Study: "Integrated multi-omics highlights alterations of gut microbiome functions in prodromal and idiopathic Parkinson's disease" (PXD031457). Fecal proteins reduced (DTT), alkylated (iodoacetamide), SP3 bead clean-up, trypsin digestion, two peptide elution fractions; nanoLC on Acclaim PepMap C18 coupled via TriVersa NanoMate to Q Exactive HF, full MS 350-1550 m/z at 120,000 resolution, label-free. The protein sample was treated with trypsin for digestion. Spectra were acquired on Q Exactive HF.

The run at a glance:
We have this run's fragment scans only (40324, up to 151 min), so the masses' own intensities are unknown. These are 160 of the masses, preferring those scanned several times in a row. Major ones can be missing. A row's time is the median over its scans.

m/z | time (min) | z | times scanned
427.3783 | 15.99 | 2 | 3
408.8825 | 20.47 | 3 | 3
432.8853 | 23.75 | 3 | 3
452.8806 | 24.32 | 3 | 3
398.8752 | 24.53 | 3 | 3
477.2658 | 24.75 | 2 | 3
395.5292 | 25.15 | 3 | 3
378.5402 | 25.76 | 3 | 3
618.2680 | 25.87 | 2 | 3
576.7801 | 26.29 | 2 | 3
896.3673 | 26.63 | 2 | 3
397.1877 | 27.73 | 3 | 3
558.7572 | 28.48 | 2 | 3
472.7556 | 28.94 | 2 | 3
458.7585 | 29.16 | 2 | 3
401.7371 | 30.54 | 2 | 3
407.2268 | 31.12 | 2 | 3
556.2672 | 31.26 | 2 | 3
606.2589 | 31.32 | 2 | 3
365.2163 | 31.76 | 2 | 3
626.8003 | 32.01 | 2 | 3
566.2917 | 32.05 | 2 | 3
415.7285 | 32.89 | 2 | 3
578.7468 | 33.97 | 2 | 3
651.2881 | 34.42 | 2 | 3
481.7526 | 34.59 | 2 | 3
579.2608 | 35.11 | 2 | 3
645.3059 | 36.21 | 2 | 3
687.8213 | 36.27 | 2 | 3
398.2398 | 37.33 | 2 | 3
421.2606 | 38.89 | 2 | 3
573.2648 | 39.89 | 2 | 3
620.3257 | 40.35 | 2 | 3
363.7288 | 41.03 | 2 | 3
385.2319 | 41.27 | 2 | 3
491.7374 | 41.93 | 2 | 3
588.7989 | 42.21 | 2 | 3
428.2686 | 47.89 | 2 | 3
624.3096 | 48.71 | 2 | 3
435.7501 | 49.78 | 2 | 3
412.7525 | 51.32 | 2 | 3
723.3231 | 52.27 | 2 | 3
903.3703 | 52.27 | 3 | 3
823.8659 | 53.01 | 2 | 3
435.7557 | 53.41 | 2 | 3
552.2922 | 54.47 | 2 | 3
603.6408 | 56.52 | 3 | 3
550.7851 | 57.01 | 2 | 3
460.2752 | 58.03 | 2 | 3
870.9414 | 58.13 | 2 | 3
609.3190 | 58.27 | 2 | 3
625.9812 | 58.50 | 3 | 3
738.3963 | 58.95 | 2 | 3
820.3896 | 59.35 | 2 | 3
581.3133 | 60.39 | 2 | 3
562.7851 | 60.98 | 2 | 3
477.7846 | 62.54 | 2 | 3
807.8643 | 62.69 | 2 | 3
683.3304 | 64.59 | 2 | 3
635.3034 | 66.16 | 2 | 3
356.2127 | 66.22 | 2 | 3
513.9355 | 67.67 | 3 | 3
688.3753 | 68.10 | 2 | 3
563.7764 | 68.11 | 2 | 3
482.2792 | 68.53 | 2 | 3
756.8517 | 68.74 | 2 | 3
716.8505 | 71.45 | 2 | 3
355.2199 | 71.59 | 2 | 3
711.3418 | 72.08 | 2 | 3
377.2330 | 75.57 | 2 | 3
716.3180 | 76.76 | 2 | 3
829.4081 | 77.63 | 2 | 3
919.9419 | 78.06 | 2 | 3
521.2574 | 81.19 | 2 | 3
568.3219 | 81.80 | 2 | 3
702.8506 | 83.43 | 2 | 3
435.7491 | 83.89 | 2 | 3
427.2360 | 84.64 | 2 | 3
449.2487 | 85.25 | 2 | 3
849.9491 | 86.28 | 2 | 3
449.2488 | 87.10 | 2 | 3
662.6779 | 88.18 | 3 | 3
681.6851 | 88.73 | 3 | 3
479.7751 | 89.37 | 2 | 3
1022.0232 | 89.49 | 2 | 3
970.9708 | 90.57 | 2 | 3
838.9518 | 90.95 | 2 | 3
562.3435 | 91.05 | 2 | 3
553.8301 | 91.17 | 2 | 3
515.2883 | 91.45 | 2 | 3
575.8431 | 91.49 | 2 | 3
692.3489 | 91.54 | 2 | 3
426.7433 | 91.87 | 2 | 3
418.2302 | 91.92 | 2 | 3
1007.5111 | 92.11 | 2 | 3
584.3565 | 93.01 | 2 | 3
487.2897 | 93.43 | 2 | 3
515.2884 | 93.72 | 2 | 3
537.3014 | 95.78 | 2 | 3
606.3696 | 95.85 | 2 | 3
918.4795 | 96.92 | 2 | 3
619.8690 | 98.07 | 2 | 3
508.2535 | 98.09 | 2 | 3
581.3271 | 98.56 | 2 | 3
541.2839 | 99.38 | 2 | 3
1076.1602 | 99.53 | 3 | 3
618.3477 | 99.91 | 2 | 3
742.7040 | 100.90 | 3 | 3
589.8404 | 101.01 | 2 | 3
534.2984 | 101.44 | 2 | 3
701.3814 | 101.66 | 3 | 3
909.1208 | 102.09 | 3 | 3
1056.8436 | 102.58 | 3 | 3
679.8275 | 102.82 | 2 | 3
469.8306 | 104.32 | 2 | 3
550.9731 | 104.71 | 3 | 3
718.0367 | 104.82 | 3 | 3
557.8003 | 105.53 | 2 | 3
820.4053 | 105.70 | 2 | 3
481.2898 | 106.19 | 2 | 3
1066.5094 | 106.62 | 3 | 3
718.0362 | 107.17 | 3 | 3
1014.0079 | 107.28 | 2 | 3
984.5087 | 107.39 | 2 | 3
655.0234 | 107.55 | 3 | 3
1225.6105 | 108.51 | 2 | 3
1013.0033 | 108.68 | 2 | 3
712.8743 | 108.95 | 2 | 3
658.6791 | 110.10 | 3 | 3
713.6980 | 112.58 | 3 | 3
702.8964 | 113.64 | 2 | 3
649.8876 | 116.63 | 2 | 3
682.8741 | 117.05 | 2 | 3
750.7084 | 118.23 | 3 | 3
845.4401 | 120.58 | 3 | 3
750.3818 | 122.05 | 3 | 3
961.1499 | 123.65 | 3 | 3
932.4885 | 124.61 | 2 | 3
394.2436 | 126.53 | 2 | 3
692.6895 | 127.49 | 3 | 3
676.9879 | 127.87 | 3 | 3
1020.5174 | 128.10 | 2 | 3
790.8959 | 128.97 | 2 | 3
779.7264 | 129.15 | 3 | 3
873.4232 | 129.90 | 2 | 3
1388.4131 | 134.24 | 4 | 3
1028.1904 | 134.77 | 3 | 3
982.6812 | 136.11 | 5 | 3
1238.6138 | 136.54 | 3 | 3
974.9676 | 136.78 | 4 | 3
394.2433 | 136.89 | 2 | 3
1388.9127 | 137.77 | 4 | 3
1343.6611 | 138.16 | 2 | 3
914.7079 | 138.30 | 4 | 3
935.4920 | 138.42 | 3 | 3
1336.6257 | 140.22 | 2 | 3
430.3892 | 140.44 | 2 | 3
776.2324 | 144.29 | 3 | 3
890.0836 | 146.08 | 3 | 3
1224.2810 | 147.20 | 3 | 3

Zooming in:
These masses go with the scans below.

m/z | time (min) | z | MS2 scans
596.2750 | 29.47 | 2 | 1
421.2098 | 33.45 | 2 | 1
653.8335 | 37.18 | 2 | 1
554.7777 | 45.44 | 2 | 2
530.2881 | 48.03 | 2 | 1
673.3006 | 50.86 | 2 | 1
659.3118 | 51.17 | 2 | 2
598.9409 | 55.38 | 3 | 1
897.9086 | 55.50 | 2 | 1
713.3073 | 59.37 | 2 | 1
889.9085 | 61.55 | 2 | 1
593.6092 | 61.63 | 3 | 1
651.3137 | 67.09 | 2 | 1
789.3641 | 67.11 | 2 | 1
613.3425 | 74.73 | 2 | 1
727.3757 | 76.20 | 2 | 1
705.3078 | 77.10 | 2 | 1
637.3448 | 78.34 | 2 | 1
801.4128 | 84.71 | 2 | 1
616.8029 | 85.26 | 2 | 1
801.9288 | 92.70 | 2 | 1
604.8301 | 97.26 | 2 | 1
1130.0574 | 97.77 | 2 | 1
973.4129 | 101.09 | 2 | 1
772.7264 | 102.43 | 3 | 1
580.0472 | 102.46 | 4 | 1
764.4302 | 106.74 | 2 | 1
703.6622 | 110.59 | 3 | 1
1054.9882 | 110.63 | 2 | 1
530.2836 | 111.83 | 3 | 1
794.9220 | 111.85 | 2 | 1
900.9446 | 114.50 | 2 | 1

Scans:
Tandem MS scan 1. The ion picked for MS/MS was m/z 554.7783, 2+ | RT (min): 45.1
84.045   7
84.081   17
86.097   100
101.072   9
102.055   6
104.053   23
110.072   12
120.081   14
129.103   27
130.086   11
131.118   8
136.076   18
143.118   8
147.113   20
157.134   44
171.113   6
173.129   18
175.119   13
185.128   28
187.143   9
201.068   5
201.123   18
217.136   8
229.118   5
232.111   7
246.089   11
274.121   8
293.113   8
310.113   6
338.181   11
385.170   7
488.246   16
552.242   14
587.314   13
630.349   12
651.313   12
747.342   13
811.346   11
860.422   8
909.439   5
Call: AIIC(+57.02)VGGGSM(+15.99)K
Confidence in the match: almost certain, 99%
Assignments: 86.097 is L/I immonium, 157.134 is a2, 185.128 is b2, 129.103 is y1-H2O, 104.053 is M immonium, 147.113 is y1, 84.081 is K-NH3 immonium, 488.246 is y6-CH4SO, 552.242 is y6, 747.342 is y8-CH4SO, 587.314 is y7-CH4SO, 651.313 is y7, 811.346 is y8, 130.086 is y1-NH3, 274.121 is int(IC(+57.02)), 860.422 is y9-CH4SO

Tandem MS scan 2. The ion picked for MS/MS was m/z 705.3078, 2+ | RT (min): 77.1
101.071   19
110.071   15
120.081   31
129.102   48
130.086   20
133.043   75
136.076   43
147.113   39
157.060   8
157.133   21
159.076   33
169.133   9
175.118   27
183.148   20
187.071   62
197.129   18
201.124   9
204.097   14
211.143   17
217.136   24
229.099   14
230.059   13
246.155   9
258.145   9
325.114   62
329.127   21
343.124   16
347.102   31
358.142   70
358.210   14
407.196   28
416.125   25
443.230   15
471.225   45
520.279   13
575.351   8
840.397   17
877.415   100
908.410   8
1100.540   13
Call: DAC(+57.02)SVPMEIMEK
Confidence in the match: almost certain, 99%
Assignments: 877.415 is y7, 133.043 is C(cam) immonium, 358.142 is int(PME), 187.071 is b2, 129.102 is y1-H2O, 471.225 is int(PMEI), 147.113 is y1, 159.076 is a2, 347.102 is b3, 407.196 is y3, 416.125 is b4-H2O, 130.086 is y1-NH3, 520.279 is y4, 258.145 is y2-H2O

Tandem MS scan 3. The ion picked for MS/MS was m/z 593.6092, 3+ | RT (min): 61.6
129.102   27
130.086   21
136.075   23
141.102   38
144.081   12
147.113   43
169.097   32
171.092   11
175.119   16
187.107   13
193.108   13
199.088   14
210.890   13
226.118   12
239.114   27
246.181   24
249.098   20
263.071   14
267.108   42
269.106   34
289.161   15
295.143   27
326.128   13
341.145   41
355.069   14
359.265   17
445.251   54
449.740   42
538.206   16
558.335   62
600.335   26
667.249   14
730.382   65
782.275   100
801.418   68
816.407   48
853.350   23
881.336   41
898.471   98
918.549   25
Call: HMGPDEDVPAGDIGVGGR
Confidence in the match: almost certain, 99%
Assignments: 782.275 is b7, 898.471 is y10, 801.418 is y9, 730.382 is y8, 558.335 is y6, 445.251 is y5, 449.740 is y10^2+, 341.145 is int(PAGD), 881.336 is b8, 141.102 is int(PA-CO), 269.106 is b2, 169.097 is int(PA), 853.350 is a8, 538.206 is b5, 175.119 is y1, 289.161 is y3, 667.249 is b6, 326.128 is b3, 226.118 is int(PAG)

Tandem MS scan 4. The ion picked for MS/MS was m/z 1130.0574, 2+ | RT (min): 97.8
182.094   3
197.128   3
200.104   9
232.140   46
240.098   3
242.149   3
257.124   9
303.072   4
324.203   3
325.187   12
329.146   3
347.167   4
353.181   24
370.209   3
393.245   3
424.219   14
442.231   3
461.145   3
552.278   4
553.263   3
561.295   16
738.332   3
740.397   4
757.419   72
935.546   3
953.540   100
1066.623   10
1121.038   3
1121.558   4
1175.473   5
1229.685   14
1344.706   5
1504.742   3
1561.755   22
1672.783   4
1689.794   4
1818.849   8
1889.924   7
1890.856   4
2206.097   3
Call: QAGLAEQGC(+57.02)DYIPVPVTIDGR
Confidence in the match: almost certain, 99%
Assignments: 953.540 is y9, 757.419 is y7, 232.140 is y2, 353.181 is b4-NH3, 1561.755 is y14, 561.295 is y5, 424.219 is b5-NH3, 1229.685 is y11, 1066.623 is y10, 200.104 is b2, 257.124 is b3, 1818.849 is y16, 1889.924 is y17, 1344.706 is y12, 1175.473 is b11-H2O, 1689.794 is y15, 347.167 is y3, 1121.558 is p-NH3^2+, 1672.783 is y15-NH3, 740.397 is y7-NH3, 552.278 is b6-H2O, 393.245 is int(PVPV), 738.332 is b8-NH3, 1504.742 is y13, 553.263 is b6-NH3, 242.149 is int(AGL), 370.209 is b4, 197.128 is int(PV), 329.146 is int(AEQ), 935.546 is y9-H2O, 461.145 is int(QGC(+57.02)D), 442.231 is y4-H2O, 1121.038 is p-H2O^2+, 182.094 is b2-H2O, 240.098 is b3-NH3

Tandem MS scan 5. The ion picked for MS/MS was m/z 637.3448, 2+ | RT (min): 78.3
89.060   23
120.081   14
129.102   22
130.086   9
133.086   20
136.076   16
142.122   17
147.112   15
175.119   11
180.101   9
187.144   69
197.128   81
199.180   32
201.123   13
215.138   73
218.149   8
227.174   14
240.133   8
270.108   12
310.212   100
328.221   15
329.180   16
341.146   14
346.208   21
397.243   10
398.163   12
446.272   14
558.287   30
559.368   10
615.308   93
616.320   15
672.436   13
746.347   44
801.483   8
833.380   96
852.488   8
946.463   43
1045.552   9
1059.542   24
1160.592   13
Call: INDEELITIGR as its M+1 isotope
Confidence in the match: highly likely, 90%
Not ruled out: LTLSFLGEEHK (less likely, 5%)
More than one peptide fits the precursor and some of the fragments.
Assignments for the first candidate: 446.272 is y4, 672.436 is y6, 175.119 is y1, 1045.552 is y9, 801.483 is y7

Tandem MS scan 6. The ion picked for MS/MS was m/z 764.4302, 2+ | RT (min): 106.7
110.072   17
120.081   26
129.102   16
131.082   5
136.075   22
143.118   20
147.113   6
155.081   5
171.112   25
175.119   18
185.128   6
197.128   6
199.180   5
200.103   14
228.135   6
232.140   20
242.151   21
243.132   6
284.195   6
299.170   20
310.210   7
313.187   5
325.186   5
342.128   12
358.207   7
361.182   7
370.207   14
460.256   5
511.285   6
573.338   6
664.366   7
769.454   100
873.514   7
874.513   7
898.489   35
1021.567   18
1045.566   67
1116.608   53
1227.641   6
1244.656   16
Call: LGIQAFEPVLVEGR
Confidence in the match: almost certain, 99%
Assignments: 769.454 is y7, 1045.566 is y9, 1116.608 is y10, 898.489 is y8, 120.081 is F immonium, 171.112 is b2, 242.151 is int(IQ), 299.170 is int(GIQ), 232.140 is y2, 143.118 is a2, 175.119 is y1, 1244.656 is y11, 200.103 is int(QA), 370.207 is int(GIQA), 361.182 is y3, 310.210 is int(PVL), 284.195 is b3, 573.338 is y5, 197.128 is int(PV), 1227.641 is y11-NH3, 460.256 is y4, 313.187 is int(IQA)

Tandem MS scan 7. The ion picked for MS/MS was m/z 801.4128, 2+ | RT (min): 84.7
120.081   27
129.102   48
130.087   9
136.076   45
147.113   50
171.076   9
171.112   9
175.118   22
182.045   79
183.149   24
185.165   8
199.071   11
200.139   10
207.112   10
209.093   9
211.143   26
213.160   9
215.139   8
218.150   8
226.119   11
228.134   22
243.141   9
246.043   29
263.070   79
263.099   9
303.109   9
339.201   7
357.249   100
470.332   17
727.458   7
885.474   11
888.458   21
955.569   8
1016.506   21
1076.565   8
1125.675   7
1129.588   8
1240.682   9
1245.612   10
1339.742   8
Call: DM(+15.99)VDGLNNSGIIPIK
Confidence in the match: almost certain, 99%
Assignments: 357.249 is y3, 263.070 is b2, 147.113 is y1, 129.102 is y1-H2O, 470.332 is y4, 199.071 is b2-CH4SO, 1245.612 is b12, 130.087 is y1-NH3, 1240.682 is y12, 1339.742 is y13, 955.569 is y9, 727.458 is y7, 1125.675 is y11

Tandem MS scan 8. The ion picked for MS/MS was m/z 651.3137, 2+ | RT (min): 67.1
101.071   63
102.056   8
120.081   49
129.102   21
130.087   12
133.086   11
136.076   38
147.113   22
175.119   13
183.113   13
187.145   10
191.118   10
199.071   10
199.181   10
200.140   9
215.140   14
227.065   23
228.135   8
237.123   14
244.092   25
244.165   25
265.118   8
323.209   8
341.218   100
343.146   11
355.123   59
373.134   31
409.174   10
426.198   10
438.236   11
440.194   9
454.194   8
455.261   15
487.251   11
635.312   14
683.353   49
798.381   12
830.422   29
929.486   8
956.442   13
Call: EDQVFPMNPPK
Confidence in the match: almost certain, 99%
Assignments: 341.218 is y3, 101.071 is Q immonium, 355.123 is b3-H2O, 683.353 is y6, 120.081 is F immonium, 373.134 is b3, 830.422 is y7, 244.092 is int(DQ), 244.165 is y2, 227.065 is b2-H2O, 147.113 is y1, 129.102 is y1-H2O, 455.261 is y4, 130.087 is y1-NH3, 438.236 is y4-NH3, 343.146 is int(PMN), 200.140 is int(QV-CO), 440.194 is int(PMNP), 228.135 is int(QV), 323.209 is y3-H2O, 929.486 is y8, 454.194 is b4-H2O, 102.056 is a1

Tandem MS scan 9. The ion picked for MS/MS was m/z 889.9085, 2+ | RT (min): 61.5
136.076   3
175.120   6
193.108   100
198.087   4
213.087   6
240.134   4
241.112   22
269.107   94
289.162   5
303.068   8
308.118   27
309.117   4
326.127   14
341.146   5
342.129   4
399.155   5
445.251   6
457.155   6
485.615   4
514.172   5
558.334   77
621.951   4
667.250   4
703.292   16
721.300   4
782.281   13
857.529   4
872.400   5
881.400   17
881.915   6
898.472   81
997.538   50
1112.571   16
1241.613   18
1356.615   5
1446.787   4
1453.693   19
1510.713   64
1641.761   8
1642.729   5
Same neutral mass as scan 3, in a different charge state and at about the same time. The peaks in common include that scan's b3, b6, b7, y1, y3, y5, y6 and y10.
Call: HMGPDEDVPAGDIGVGGR
Confidence in the match: almost certain, 99%
Assignments: 269.107 is b2, 898.472 is y10, 558.334 is y6, 1510.713 is y16, 997.538 is y11, 308.118 is b3-H2O, 241.112 is a2, 1453.693 is y15, 1241.613 is y13, 881.400 is p-NH3^2+, 1112.571 is y12, 326.127 is b3, 782.281 is b7, 1641.761 is y17, 881.915 is p-NH3^2+ 13C, 175.120 is y1, 213.087 is int(PD), 445.251 is y5, 457.155 is int(PDED), 289.162 is y3, 399.155 is int(GPDE), 341.146 is int(PAGD), 342.129 is int(PDE), 667.250 is b6, 309.117 is b3-H2O 13C

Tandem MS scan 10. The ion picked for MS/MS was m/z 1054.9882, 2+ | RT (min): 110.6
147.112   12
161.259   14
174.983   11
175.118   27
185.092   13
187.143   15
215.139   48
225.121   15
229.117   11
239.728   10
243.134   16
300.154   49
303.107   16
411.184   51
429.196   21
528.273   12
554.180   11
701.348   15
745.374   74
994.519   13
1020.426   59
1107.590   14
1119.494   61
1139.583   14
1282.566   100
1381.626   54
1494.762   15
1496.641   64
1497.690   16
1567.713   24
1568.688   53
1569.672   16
Call: ELADLADVYVC(+57.02)DAFGSAHR
Confidence in the match: almost certain, 99%
Assignments: 1282.566 is y11, 745.374 is y7, 1496.641 is y13, 1119.494 is y10, 1020.426 is y9, 1381.626 is y12, 411.184 is b4-H2O, 300.154 is int(LAD), 215.139 is a2, 175.118 is y1, 429.196 is b4, 243.134 is b2, 225.121 is b2-H2O, 229.117 is int(DL)

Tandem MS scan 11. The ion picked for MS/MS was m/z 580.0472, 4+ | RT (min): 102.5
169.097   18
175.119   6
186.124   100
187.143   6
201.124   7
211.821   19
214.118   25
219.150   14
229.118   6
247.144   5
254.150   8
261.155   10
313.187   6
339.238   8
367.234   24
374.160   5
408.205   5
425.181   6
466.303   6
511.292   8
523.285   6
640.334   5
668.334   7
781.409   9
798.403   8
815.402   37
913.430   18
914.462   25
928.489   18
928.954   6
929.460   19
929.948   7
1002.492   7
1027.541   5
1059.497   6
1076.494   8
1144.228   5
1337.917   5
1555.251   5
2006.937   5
Call: NVVFGIRPEDIYDSAEHLNK as its M+1 isotope
Confidence in the match: highly likely, 90%
Assignments: 186.124 is a2, 214.118 is b2, 929.460 is y16^2+ 13C, 913.430 is y8, 219.150 is int(VF-CO), 261.155 is y2, 1076.494 is y9, 798.403 is y7, 511.292 is y4, 1002.492 is y17^2+, 929.948 is y16^2+ 13C2, 201.124 is int(DI-CO), 313.187 is b3, 229.118 is int(DI), 425.181 is int(SAEH), 928.954 is y16^2+, 247.144 is int(VF), 640.334 is y5

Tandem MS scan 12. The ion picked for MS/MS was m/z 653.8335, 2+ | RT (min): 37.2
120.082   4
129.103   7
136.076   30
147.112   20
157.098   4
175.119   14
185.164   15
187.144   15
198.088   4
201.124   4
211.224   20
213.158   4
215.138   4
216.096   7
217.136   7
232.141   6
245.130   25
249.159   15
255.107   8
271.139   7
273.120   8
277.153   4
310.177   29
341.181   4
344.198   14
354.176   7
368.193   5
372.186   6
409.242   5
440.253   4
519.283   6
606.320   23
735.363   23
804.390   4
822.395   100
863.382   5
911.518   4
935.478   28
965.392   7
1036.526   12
Call: VGNTLSESGTVSR
Confidence in the match: almost certain, 99%
Assignments: 822.395 is y8, 935.478 is y9, 735.363 is y7, 606.320 is y6, 187.144 is int(TL-CO), 344.198 is a4, 175.119 is y1, 1036.526 is y10, 273.120 is int(GNT), 255.107 is int(GNT-H2O), 129.103 is a2, 216.096 is int(NT), 271.139 is b3, 354.176 is b4-H2O, 519.283 is y5, 372.186 is b4, 198.088 is int(NT-H2O), 804.390 is y8-H2O, 157.098 is b2, 215.138 is int(TL), 201.124 is int(LS)

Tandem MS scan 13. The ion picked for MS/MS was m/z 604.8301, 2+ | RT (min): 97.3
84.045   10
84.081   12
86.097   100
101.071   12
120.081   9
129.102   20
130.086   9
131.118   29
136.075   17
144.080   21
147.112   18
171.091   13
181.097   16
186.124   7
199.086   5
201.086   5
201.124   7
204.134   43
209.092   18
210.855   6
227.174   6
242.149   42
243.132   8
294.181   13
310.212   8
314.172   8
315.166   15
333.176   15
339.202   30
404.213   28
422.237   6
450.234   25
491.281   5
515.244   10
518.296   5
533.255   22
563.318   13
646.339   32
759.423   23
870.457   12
Call: (-17.03)-QPLQLLEAEGK
Confidence in the match: almost certain, 99%
Assignments: 86.097 is L/I immonium, 204.134 is y2, 242.149 is int(LQ), 646.339 is y6, 339.202 is int(PLQ), 404.213 is y4, 450.234 is b4, 759.423 is y7, 533.255 is y5, 129.102 is y1-H2O, 209.092 is b2, 147.112 is y1, 181.097 is a2, 315.166 is y3-H2O, 333.176 is y3, 563.318 is b5, 294.181 is a3, 870.457 is y8-NH3, 84.081 is K-NH3 immonium, 101.071 is Q immonium, 515.244 is y5-H2O, 84.045 is a1, 130.086 is y1-NH3, 243.132 is int(LE), 314.172 is int(LEA), 186.124 is y2-H2O, 422.237 is a4, 227.174 is int(LL), 201.086 is int(EA)

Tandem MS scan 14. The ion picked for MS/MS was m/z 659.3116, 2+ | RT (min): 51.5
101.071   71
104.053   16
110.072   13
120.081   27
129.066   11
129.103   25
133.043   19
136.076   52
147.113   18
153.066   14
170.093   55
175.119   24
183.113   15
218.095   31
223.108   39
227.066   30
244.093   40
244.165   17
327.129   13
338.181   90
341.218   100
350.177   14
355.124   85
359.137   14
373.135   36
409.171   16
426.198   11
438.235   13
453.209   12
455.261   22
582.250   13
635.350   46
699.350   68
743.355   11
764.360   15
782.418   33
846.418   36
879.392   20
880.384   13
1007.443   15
Against scan 8, the neutral mass is about 16.00 Da heavier. The peaks in common include that scan's b3, y1, y2, y3 and y4. Shifted by that mass: that scan's y6 to 699.350, y7 to 846.418.
Call: EDQVFPM(+15.99)NPPK
Confidence in the match: almost certain, 99%
Assignments: 341.218 is y3, 355.124 is b3-H2O, 101.071 is Q immonium, 699.350 is y6, 635.350 is y6-CH4SO, 373.135 is b3, 846.418 is y7, 782.418 is y7-CH4SO, 227.066 is b2-H2O, 120.081 is F immonium, 129.103 is y1-H2O, 455.261 is y4, 147.113 is y1, 244.165 is y2, 104.053 is M immonium, 350.177 is y6^2+, 359.137 is int(PM(+15.99)N), 438.235 is y4-NH3

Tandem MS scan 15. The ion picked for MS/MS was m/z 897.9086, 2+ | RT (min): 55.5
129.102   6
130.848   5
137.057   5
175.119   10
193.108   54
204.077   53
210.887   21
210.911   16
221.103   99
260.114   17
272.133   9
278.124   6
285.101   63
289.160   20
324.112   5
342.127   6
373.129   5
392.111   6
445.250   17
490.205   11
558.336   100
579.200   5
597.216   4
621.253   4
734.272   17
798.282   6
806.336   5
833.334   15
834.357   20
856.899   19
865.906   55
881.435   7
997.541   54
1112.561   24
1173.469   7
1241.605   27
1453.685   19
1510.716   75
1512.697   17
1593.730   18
Relative to scan 3, the neutral mass is about 16.00 Da heavier. The peaks in common include that scan's y1, y3, y5 and y6. Moved by the same mass: that scan's b2 to 285.101, b3 to 342.127, b7 to 798.282.
Call: HM(+15.99)GPDEDVPAGDIGVGGR
Confidence in the match: almost certain, 99%
Assignments: 558.336 is y6, 221.103 is b2-CH4SO, 1510.716 is y16, 285.101 is b2, 865.906 is p-CH4SO^2+, 997.541 is y11, 1241.605 is y13, 1112.561 is y12, 289.160 is y3, 1453.685 is y15, 1593.730 is y17-CH4SO, 734.272 is b7-CH4SO, 445.250 is y5, 833.334 is b8-CH4SO, 490.205 is b5-CH4SO, 175.119 is y1, 272.133 is y3-NH3, 881.435 is y10-NH3, 1173.469 is b12-CH4SO, 342.127 is b3, 798.282 is b7, 278.124 is b3-CH4SO, 324.112 is b3-H2O

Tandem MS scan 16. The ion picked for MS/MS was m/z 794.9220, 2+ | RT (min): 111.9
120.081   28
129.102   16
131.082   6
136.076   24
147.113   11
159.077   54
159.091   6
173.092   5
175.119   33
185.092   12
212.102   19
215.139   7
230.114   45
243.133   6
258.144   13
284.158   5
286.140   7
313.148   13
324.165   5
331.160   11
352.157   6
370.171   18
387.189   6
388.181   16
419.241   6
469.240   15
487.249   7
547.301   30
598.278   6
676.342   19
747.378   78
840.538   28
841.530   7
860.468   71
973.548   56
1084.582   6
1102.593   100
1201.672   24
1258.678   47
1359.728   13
Call: TGATGVELLAEQMIR
Confidence in the match: almost certain, 99%
Assignments: 1102.593 is y9, 747.378 is y6, 860.468 is y7, 973.548 is y8, 159.077 is b2, 1258.678 is y11, 230.114 is b3, 175.119 is y1, 547.301 is y4, 1201.672 is y10, 212.102 is b3-H2O, 676.342 is y5, 370.171 is b5-H2O, 388.181 is b5, 469.240 is b6-H2O, 258.144 is int(TGV), 1359.728 is y12, 313.148 is b4-H2O, 331.160 is b4, 215.139 is int(EL-CO), 286.140 is int(GVE), 487.249 is b6, 598.278 is b7-H2O, 387.189 is int(TGVE), 419.241 is y3, 1084.582 is y9-H2O, 131.082 is a2, 243.133 is int(EL), 173.092 is int(AT)

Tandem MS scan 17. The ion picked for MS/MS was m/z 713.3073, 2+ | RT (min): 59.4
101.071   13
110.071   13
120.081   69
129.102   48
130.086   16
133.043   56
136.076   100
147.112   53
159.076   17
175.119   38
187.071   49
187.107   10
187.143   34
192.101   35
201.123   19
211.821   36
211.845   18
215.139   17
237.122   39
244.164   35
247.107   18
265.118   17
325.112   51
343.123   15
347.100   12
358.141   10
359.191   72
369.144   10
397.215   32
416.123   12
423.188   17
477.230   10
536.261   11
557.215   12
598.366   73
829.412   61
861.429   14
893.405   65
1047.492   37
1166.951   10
Relative to scan 2, this peptide measures about 16.00 Da heavier. The peaks in common include that scan's b2, b3 and y1. Shifted by that mass: that scan's y3 to 423.188, y7 to 893.405.
Call: DAC(+57.02)SVPMEIM(+15.99)EK
Confidence in the match: almost certain, 98%
Assignments: 359.191 is y3-CH4SO, 893.405 is y7, 829.412 is y7-CH4SO, 133.043 is C(cam) immonium, 147.112 is y1, 187.071 is b2, 129.102 is y1-H2O, 423.188 is y3, 159.076 is a2, 130.086 is y1-NH3, 347.100 is b3, 416.123 is b4-H2O

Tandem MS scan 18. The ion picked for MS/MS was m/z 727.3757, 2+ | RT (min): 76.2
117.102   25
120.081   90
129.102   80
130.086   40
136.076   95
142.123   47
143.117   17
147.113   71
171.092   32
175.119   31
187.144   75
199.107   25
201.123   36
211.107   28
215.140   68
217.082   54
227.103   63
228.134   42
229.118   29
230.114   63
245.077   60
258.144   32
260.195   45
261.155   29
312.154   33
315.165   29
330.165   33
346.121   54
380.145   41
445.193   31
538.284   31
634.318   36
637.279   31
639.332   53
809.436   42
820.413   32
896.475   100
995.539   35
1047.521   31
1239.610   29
Call: ITDEVSGITYDIK
Confidence in the match: almost certain, 99%
Assignments: 896.475 is y8, 136.076 is Y immonium, 129.102 is y1-H2O, 187.144 is a2, 147.113 is y1, 215.140 is b2, 245.077 is int(DE), 346.121 is int(TDE), 217.082 is int(TD), 639.332 is y5, 260.195 is y2, 809.436 is y7, 380.145 is int(TYD), 130.086 is y1-NH3, 201.123 is int(EV-CO), 995.539 is y9, 312.154 is b3-H2O, 330.165 is b3, 258.144 is int(SGI), 538.284 is y4, 445.193 is int(TDEV), 1239.610 is y11, 229.118 is int(EV), 211.107 is int(EV-H2O)

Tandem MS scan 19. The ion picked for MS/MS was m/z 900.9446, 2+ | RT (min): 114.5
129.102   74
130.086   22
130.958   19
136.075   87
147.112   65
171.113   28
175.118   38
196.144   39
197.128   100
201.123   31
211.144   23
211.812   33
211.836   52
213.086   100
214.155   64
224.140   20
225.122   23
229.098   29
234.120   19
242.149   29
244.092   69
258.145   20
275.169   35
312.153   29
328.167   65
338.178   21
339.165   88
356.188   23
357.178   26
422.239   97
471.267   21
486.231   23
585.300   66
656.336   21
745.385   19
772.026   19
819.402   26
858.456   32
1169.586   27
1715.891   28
Call: QLNFEEAAELAYFGAK
Confidence in the match: almost certain, 99%
Assignments: 422.239 is y4, 339.165 is b3-NH3, 136.075 is Y immonium, 129.102 is y1-H2O, 585.300 is y5, 147.112 is y1, 214.155 is a2, 275.169 is y3, 201.123 is y2-NH3, 242.149 is b2, 1169.586 is y11, 356.188 is b3, 225.122 is b2-NH3, 486.231 is b4-NH3, 130.086 is y1-NH3, 338.178 is b3-H2O, 656.336 is y6, 224.140 is b2-H2O, 258.145 is y3-NH3

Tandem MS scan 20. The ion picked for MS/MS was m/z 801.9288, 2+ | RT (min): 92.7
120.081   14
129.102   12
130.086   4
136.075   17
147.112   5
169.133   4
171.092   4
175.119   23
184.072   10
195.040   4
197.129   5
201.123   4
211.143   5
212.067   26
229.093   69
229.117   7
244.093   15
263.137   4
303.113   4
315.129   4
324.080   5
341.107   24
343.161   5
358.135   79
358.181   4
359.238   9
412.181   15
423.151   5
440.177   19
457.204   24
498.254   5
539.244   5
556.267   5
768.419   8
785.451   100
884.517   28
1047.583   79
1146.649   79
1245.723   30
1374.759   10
Call: NNEVVYVPLSEAIR
Confidence in the match: almost certain, 99%
Assignments: 785.451 is y7, 358.135 is b3, 1146.649 is y10, 1047.583 is y9, 229.093 is b2, 1245.723 is y11, 884.517 is y8, 212.067 is b2-NH3, 341.107 is b3-NH3, 457.204 is b4, 175.119 is y1, 440.177 is b4-NH3, 136.075 is Y immonium, 244.093 is int(NE), 1374.759 is y12, 359.238 is y3, 768.419 is y7-NH3, 229.117 is int(EV), 343.161 is int(NEV), 197.129 is int(VP), 539.244 is b5-NH3, 498.254 is int(PLSEA), 211.143 is int(PL), 556.267 is b5, 169.133 is int(VP-CO), 201.123 is int(LS), 263.137 is int(VY)

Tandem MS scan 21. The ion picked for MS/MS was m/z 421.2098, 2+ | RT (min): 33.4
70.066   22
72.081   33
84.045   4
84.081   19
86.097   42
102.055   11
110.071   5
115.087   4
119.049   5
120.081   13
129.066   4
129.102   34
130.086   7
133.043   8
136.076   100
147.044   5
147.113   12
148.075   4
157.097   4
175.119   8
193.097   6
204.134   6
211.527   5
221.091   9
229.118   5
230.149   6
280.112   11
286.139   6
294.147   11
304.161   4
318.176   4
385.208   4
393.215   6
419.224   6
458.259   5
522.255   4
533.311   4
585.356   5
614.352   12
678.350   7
Call: YGVEVM(+15.99)K
Confidence in the match: almost certain, 99%
Assignments: 136.076 is Y immonium, 129.102 is y1-H2O, 72.081 is V immonium, 84.081 is K-NH3 immonium, 147.113 is y1, 614.352 is y6-CH4SO, 102.055 is E immonium, 294.147 is y2, 221.091 is b2, 130.086 is y1-NH3, 678.350 is y6, 393.215 is y3, 286.139 is int(GVE), 230.149 is y2-CH4SO, 193.097 is a2, 229.118 is int(VE), 458.259 is y4-CH4SO, 157.097 is int(GV), 385.208 is int(GVEV), 522.255 is y4, 84.045 is E-H2O immonium

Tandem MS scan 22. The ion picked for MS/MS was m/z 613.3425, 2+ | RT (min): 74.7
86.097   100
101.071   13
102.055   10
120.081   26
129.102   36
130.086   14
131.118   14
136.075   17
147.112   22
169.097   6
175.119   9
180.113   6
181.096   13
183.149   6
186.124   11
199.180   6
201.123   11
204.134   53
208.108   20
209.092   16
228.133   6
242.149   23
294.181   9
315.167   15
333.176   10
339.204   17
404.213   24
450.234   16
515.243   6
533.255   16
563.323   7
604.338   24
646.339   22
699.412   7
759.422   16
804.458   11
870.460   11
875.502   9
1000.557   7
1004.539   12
Against scan 13, this peptide measures about 17.02 Da heavier. Shared peaks include that scan's y1, y2, y3, y4, y5, y6 and y7.
Call: QPLQLLEAEGK
Confidence in the match: almost certain, 99%
Assignments: 86.097 is L/I immonium, 204.134 is y2, 129.102 is y1-H2O, 604.338 is p-H2O^2+, 404.213 is y4, 242.149 is int(LQ), 147.112 is y1, 646.339 is y6, 208.108 is b2-H2O, 339.204 is b3, 450.234 is b4-NH3, 759.422 is y7, 533.255 is y5, 209.092 is b2-NH3, 315.167 is y3-H2O, 130.086 is y1-NH3, 101.071 is a1, 1004.539 is b9-H2O, 804.458 is b7-H2O, 870.460 is y8-NH3, 186.124 is y2-H2O, 333.176 is y3, 102.055 is E immonium, 875.502 is b8-H2O, 1000.557 is y9, 563.323 is b5-NH3, 515.243 is y5-H2O

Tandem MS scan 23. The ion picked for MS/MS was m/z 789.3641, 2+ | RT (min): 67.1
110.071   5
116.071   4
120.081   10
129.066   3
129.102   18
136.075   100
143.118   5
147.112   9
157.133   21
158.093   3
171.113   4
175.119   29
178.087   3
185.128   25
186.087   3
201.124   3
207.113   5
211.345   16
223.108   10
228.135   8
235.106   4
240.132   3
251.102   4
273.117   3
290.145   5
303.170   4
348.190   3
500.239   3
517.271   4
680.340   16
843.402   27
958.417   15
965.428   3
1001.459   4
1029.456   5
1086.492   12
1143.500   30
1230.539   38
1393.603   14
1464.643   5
Call: IAYSGGADYYNIDR
Confidence in the match: almost certain, 99%
Assignments: 136.075 is Y immonium, 1230.539 is y11, 1143.500 is y10, 175.119 is y1, 843.402 is y6, 185.128 is b2, 157.133 is a2, 680.340 is y5, 958.417 is y7, 1393.603 is y12, 1086.492 is y9, 223.108 is int(YS-CO), 228.135 is int(NI), 1029.456 is y8, 207.113 is int(AY-CO), 1464.643 is y13, 290.145 is y2, 251.102 is int(YS), 517.271 is y4, 235.106 is int(AY), 348.190 is b3, 129.066 is int(GA), 186.087 is int(GGA), 500.239 is y4-NH3, 158.093 is y1-NH3, 273.117 is y2-NH3

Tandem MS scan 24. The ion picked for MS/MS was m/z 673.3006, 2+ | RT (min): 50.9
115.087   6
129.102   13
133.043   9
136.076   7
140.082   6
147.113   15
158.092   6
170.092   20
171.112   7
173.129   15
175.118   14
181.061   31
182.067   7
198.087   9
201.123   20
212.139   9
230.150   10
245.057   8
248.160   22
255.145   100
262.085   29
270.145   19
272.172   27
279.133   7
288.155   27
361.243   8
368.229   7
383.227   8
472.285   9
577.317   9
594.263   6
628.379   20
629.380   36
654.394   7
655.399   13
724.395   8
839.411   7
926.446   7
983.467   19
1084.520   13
Call: NM(+15.99)TGSDFSEITK
Confidence in the match: almost certain, 99%
Assignments: 262.085 is b2, 248.160 is y2, 983.467 is y9, 147.113 is y1, 129.102 is y1-H2O, 1084.520 is y10, 230.150 is y2-H2O, 577.317 is y5, 198.087 is b2-CH4SO, 724.395 is y6, 245.057 is b2-NH3, 361.243 is y3, 926.446 is y8, 839.411 is y7

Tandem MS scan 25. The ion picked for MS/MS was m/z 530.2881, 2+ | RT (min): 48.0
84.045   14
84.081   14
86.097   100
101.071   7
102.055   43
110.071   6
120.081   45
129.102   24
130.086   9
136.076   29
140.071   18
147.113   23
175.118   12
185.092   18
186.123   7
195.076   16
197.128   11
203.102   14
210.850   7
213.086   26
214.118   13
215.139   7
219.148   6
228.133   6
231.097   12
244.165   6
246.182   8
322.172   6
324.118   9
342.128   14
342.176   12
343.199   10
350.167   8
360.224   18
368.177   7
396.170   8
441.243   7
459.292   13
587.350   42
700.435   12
Call: ETELGAVNVK
Confidence in the match: almost certain, 99%
Assignments: 86.097 is L/I immonium, 102.055 is a1, 587.350 is y6, 213.086 is b2-H2O, 129.102 is y1-H2O, 147.113 is y1, 360.224 is y3, 203.102 is a2, 342.128 is b3-H2O, 84.045 is E-H2O immonium, 84.081 is K-NH3 immonium, 459.292 is y4, 214.118 is int(VN), 342.176 is int(GAVN), 700.435 is y7, 231.097 is b2, 343.199 is y3-NH3, 130.086 is y1-NH3, 246.182 is y2, 186.123 is int(VN-CO), 228.133 is int(GAV)

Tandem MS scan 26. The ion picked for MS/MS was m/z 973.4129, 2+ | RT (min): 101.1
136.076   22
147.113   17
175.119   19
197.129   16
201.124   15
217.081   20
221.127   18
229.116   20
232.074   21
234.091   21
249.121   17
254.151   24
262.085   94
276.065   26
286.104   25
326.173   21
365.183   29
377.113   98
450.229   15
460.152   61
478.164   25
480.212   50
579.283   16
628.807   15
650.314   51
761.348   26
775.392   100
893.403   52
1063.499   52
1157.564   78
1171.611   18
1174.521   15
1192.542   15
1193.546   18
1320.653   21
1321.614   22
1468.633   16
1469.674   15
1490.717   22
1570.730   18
Call: TC(+57.02)DTFEEGIDQAVDSMK
Confidence in the match: almost certain, 99%
Assignments: 377.113 is b3, 262.085 is b2, 460.152 is b4-H2O, 1063.499 is y10, 893.403 is y8, 650.314 is y6, 480.212 is y4, 365.183 is y3, 761.348 is y7-NH3, 276.065 is int(C(+57.02)D), 478.164 is b4, 1321.614 is y12, 234.091 is a2, 217.081 is int(DT), 229.116 is int(ID), 1193.546 is y11 13C, 221.127 is int(TF-CO), 249.121 is int(TF), 147.113 is y1, 579.283 is y5, 1468.633 is y13, 1192.542 is y11, 1174.521 is y11-H2O, 201.124 is int(ID-CO)

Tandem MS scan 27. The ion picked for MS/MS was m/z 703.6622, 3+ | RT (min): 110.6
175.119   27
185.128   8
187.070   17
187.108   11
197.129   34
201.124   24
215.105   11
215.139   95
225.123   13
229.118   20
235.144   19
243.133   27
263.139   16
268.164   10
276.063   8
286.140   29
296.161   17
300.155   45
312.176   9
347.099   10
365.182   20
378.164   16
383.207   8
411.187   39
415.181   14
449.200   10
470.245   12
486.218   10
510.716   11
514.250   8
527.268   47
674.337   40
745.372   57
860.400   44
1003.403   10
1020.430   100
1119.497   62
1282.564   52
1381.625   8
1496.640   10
Same neutral mass as scan 10, in a different charge state and at about the same time. Shared peaks include scan 10's b2, y1, y7, y9, y10, y11, y12 and y13.
Call: ELADLADVYVC(+57.02)DAFGSAHR
Confidence in the match: almost certain, 99%
Assignments: 1020.430 is y9, 215.139 is a2, 1119.497 is y10, 745.372 is y7, 1282.564 is y11, 527.268 is y5, 300.155 is int(LAD), 860.400 is y8, 674.337 is y6, 411.187 is b4-H2O, 286.140 is int(ADV), 243.133 is b2, 175.119 is y1, 201.124 is int(DL-CO), 229.118 is int(DL), 235.144 is int(VY-CO), 296.161 is b3-H2O, 187.070 is int(AD), 378.164 is int(DVY), 263.139 is int(VY), 415.181 is int(DLAD), 225.123 is b2-H2O, 470.245 is y4, 215.105 is int(DV), 187.108 is int(DV-CO), 510.716 is y9^2+, 449.200 is int(ADVY), 347.099 is int(C(+57.02)DA), 1003.403 is y9-NH3, 1496.640 is y13, 312.176 is y2, 185.128 is int(LA), 276.063 is int(C(+57.02)D), 1381.625 is y12

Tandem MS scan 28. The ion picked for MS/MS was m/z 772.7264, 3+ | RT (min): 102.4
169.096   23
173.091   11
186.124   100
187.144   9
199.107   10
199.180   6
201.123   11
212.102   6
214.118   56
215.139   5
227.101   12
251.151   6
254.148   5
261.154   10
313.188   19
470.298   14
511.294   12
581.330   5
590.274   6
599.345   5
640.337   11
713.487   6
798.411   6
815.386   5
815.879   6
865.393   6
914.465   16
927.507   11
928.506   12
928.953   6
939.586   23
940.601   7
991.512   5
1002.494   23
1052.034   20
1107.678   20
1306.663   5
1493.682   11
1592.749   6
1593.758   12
Call: NVVFGIRPEDIYDSAEHLNK
Confidence in the match: highly likely, 90%
Assignments: 186.124 is a2, 214.118 is b2, 1002.494 is y17^2+, 1052.034 is y18^2+, 313.188 is b3, 227.101 is int(PE), 511.294 is y4, 640.337 is y5, 261.154 is y2, 199.107 is int(PE-CO), 798.411 is y7, 251.151 is int(HL), 928.953 is y16^2+

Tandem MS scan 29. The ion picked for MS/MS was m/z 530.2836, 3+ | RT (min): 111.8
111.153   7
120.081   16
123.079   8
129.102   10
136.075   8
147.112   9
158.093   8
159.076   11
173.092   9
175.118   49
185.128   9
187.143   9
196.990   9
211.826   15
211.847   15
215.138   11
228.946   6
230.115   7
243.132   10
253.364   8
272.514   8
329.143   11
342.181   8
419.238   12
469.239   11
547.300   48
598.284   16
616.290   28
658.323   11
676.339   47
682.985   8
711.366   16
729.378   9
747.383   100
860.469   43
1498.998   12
The same neutral mass as scan 16, in a different charge state and at about the same time. The peaks in common include that scan's b2, b3, y1, y3, y4, y5, y6 and y7.
Call: TGATGVELLAEQMIR
Confidence in the match: almost certain, 99%
Assignments: 747.383 is y6, 175.118 is y1, 547.300 is y4, 676.339 is y5, 860.469 is y7, 616.290 is b7, 598.284 is b7-H2O, 711.366 is b8-H2O, 419.238 is y3, 329.143 is int(AEQ), 469.239 is b6-H2O, 215.138 is int(EL-CO), 658.323 is y5-H2O, 159.076 is b2, 243.132 is int(EL), 173.092 is int(AT), 185.128 is int(LA), 729.378 is b8, 158.093 is y1-NH3, 230.115 is b3

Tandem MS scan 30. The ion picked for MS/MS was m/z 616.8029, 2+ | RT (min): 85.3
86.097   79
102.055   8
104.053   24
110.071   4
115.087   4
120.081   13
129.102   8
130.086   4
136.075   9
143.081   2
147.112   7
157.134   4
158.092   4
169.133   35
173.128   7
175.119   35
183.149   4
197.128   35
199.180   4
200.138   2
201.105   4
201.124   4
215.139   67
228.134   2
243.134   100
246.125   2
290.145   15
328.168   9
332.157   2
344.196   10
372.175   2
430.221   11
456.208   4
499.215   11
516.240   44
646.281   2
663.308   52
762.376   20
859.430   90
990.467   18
Call: LEMPVFPEDR
Confidence in the match: almost certain, 99%
Assignments: 243.134 is b2, 859.430 is y7, 86.097 is L/I immonium, 215.139 is a2, 663.308 is y5, 516.240 is y4, 169.133 is int(PV-CO), 175.119 is y1, 197.128 is int(PV), 104.053 is M immonium, 762.376 is y6, 990.467 is y8, 290.145 is y2, 120.081 is F immonium, 430.221 is y7^2+, 499.215 is y4-NH3, 344.196 is int(PVF), 328.168 is int(MPV), 102.055 is E immonium, 158.092 is y1-NH3, 646.281 is y5-NH3, 332.157 is y5^2+

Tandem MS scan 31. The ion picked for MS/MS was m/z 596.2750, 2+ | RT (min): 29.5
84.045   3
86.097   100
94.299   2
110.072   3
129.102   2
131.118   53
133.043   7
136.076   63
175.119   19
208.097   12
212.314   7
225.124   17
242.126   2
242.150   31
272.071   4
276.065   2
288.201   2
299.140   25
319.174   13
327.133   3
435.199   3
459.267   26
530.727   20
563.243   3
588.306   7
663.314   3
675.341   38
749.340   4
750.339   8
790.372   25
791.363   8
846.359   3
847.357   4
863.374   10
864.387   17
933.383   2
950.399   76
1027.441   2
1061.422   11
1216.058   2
Call: LQC(+57.02)DSEGNLR
Confidence in the match: almost certain, 99%
Assignments: 86.097 is L/I immonium, 950.399 is y8, 675.341 is y6, 242.150 is b2, 459.267 is y4, 790.372 is y7, 530.727 is y9-H2O^2+, 175.119 is y1, 225.124 is b2-NH3, 1061.422 is y9-NH3, 791.363 is y7 13C, 588.306 is y5, 133.043 is C(cam) immonium, 84.045 is E-H2O immonium, 288.201 is y2, 276.065 is int(C(+57.02)D)

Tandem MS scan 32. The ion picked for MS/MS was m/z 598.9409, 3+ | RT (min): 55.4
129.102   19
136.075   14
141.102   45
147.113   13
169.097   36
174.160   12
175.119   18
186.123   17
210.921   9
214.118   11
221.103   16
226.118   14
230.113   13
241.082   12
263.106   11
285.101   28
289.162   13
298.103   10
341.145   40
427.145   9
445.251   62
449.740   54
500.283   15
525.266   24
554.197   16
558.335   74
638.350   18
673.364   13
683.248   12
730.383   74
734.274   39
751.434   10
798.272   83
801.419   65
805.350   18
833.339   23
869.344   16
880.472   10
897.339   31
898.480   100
The same neutral mass as scan 15, at another charge and at about the same time. Shared peaks include scan 15's b2, b7, y1, y3, y5 and y6.
Call: HM(+15.99)GPDEDVPAGDIGVGGR
Confidence in the match: almost certain, 99%
Assignments: 898.480 is y10, 798.272 is b7, 730.383 is y8, 558.335 is y6, 801.419 is y9, 445.251 is y5, 449.740 is y10^2+, 141.102 is int(PA-CO), 341.145 is int(PAGD), 734.274 is b7-CH4SO, 169.097 is int(PA), 897.339 is b8, 285.101 is b2, 833.339 is b8-CH4SO, 175.119 is y1, 554.197 is b5, 869.344 is a8, 221.103 is b2-CH4SO, 226.118 is int(PAG), 673.364 is y7, 289.162 is y3, 683.248 is b6, 214.118 is int(GVG)

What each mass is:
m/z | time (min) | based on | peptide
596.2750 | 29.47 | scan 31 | LQC(+57.02)DSEGNLR
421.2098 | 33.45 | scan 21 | YGVEVM(+15.99)K
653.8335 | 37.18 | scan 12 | VGNTLSESGTVSR
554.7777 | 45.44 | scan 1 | AIIC(+57.02)VGGGSM(+15.99)K
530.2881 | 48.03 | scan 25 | ETELGAVNVK
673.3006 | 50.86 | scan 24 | NM(+15.99)TGSDFSEITK
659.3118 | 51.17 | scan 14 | EDQVFPM(+15.99)NPPK
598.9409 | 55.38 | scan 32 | HM(+15.99)GPDEDVPAGDIGVGGR
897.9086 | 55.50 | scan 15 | HM(+15.99)GPDEDVPAGDIGVGGR
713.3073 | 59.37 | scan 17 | DAC(+57.02)SVPMEIM(+15.99)EK
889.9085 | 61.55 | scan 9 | HMGPDEDVPAGDIGVGGR
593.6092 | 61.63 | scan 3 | HMGPDEDVPAGDIGVGGR
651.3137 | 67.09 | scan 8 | EDQVFPMNPPK
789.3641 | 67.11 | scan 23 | IAYSGGADYYNIDR
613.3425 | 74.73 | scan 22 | QPLQLLEAEGK
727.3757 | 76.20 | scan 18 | ITDEVSGITYDIK
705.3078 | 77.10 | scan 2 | DAC(+57.02)SVPMEIMEK
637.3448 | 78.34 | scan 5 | INDEELITIGR as its M+1 isotope
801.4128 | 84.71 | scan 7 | DM(+15.99)VDGLNNSGIIPIK
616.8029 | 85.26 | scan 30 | LEMPVFPEDR
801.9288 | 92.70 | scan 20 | NNEVVYVPLSEAIR
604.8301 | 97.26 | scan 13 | (-17.03)-QPLQLLEAEGK
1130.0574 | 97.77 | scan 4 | QAGLAEQGC(+57.02)DYIPVPVTIDGR
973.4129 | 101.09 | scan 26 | TC(+57.02)DTFEEGIDQAVDSMK
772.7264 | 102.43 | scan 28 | NVVFGIRPEDIYDSAEHLNK
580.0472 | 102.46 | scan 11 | NVVFGIRPEDIYDSAEHLNK as its M+1 isotope
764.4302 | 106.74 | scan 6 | LGIQAFEPVLVEGR
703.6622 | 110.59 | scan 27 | ELADLADVYVC(+57.02)DAFGSAHR
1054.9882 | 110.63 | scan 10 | ELADLADVYVC(+57.02)DAFGSAHR
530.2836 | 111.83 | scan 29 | TGATGVELLAEQMIR
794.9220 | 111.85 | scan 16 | TGATGVELLAEQMIR
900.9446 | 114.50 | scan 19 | QLNFEEAAELAYFGAK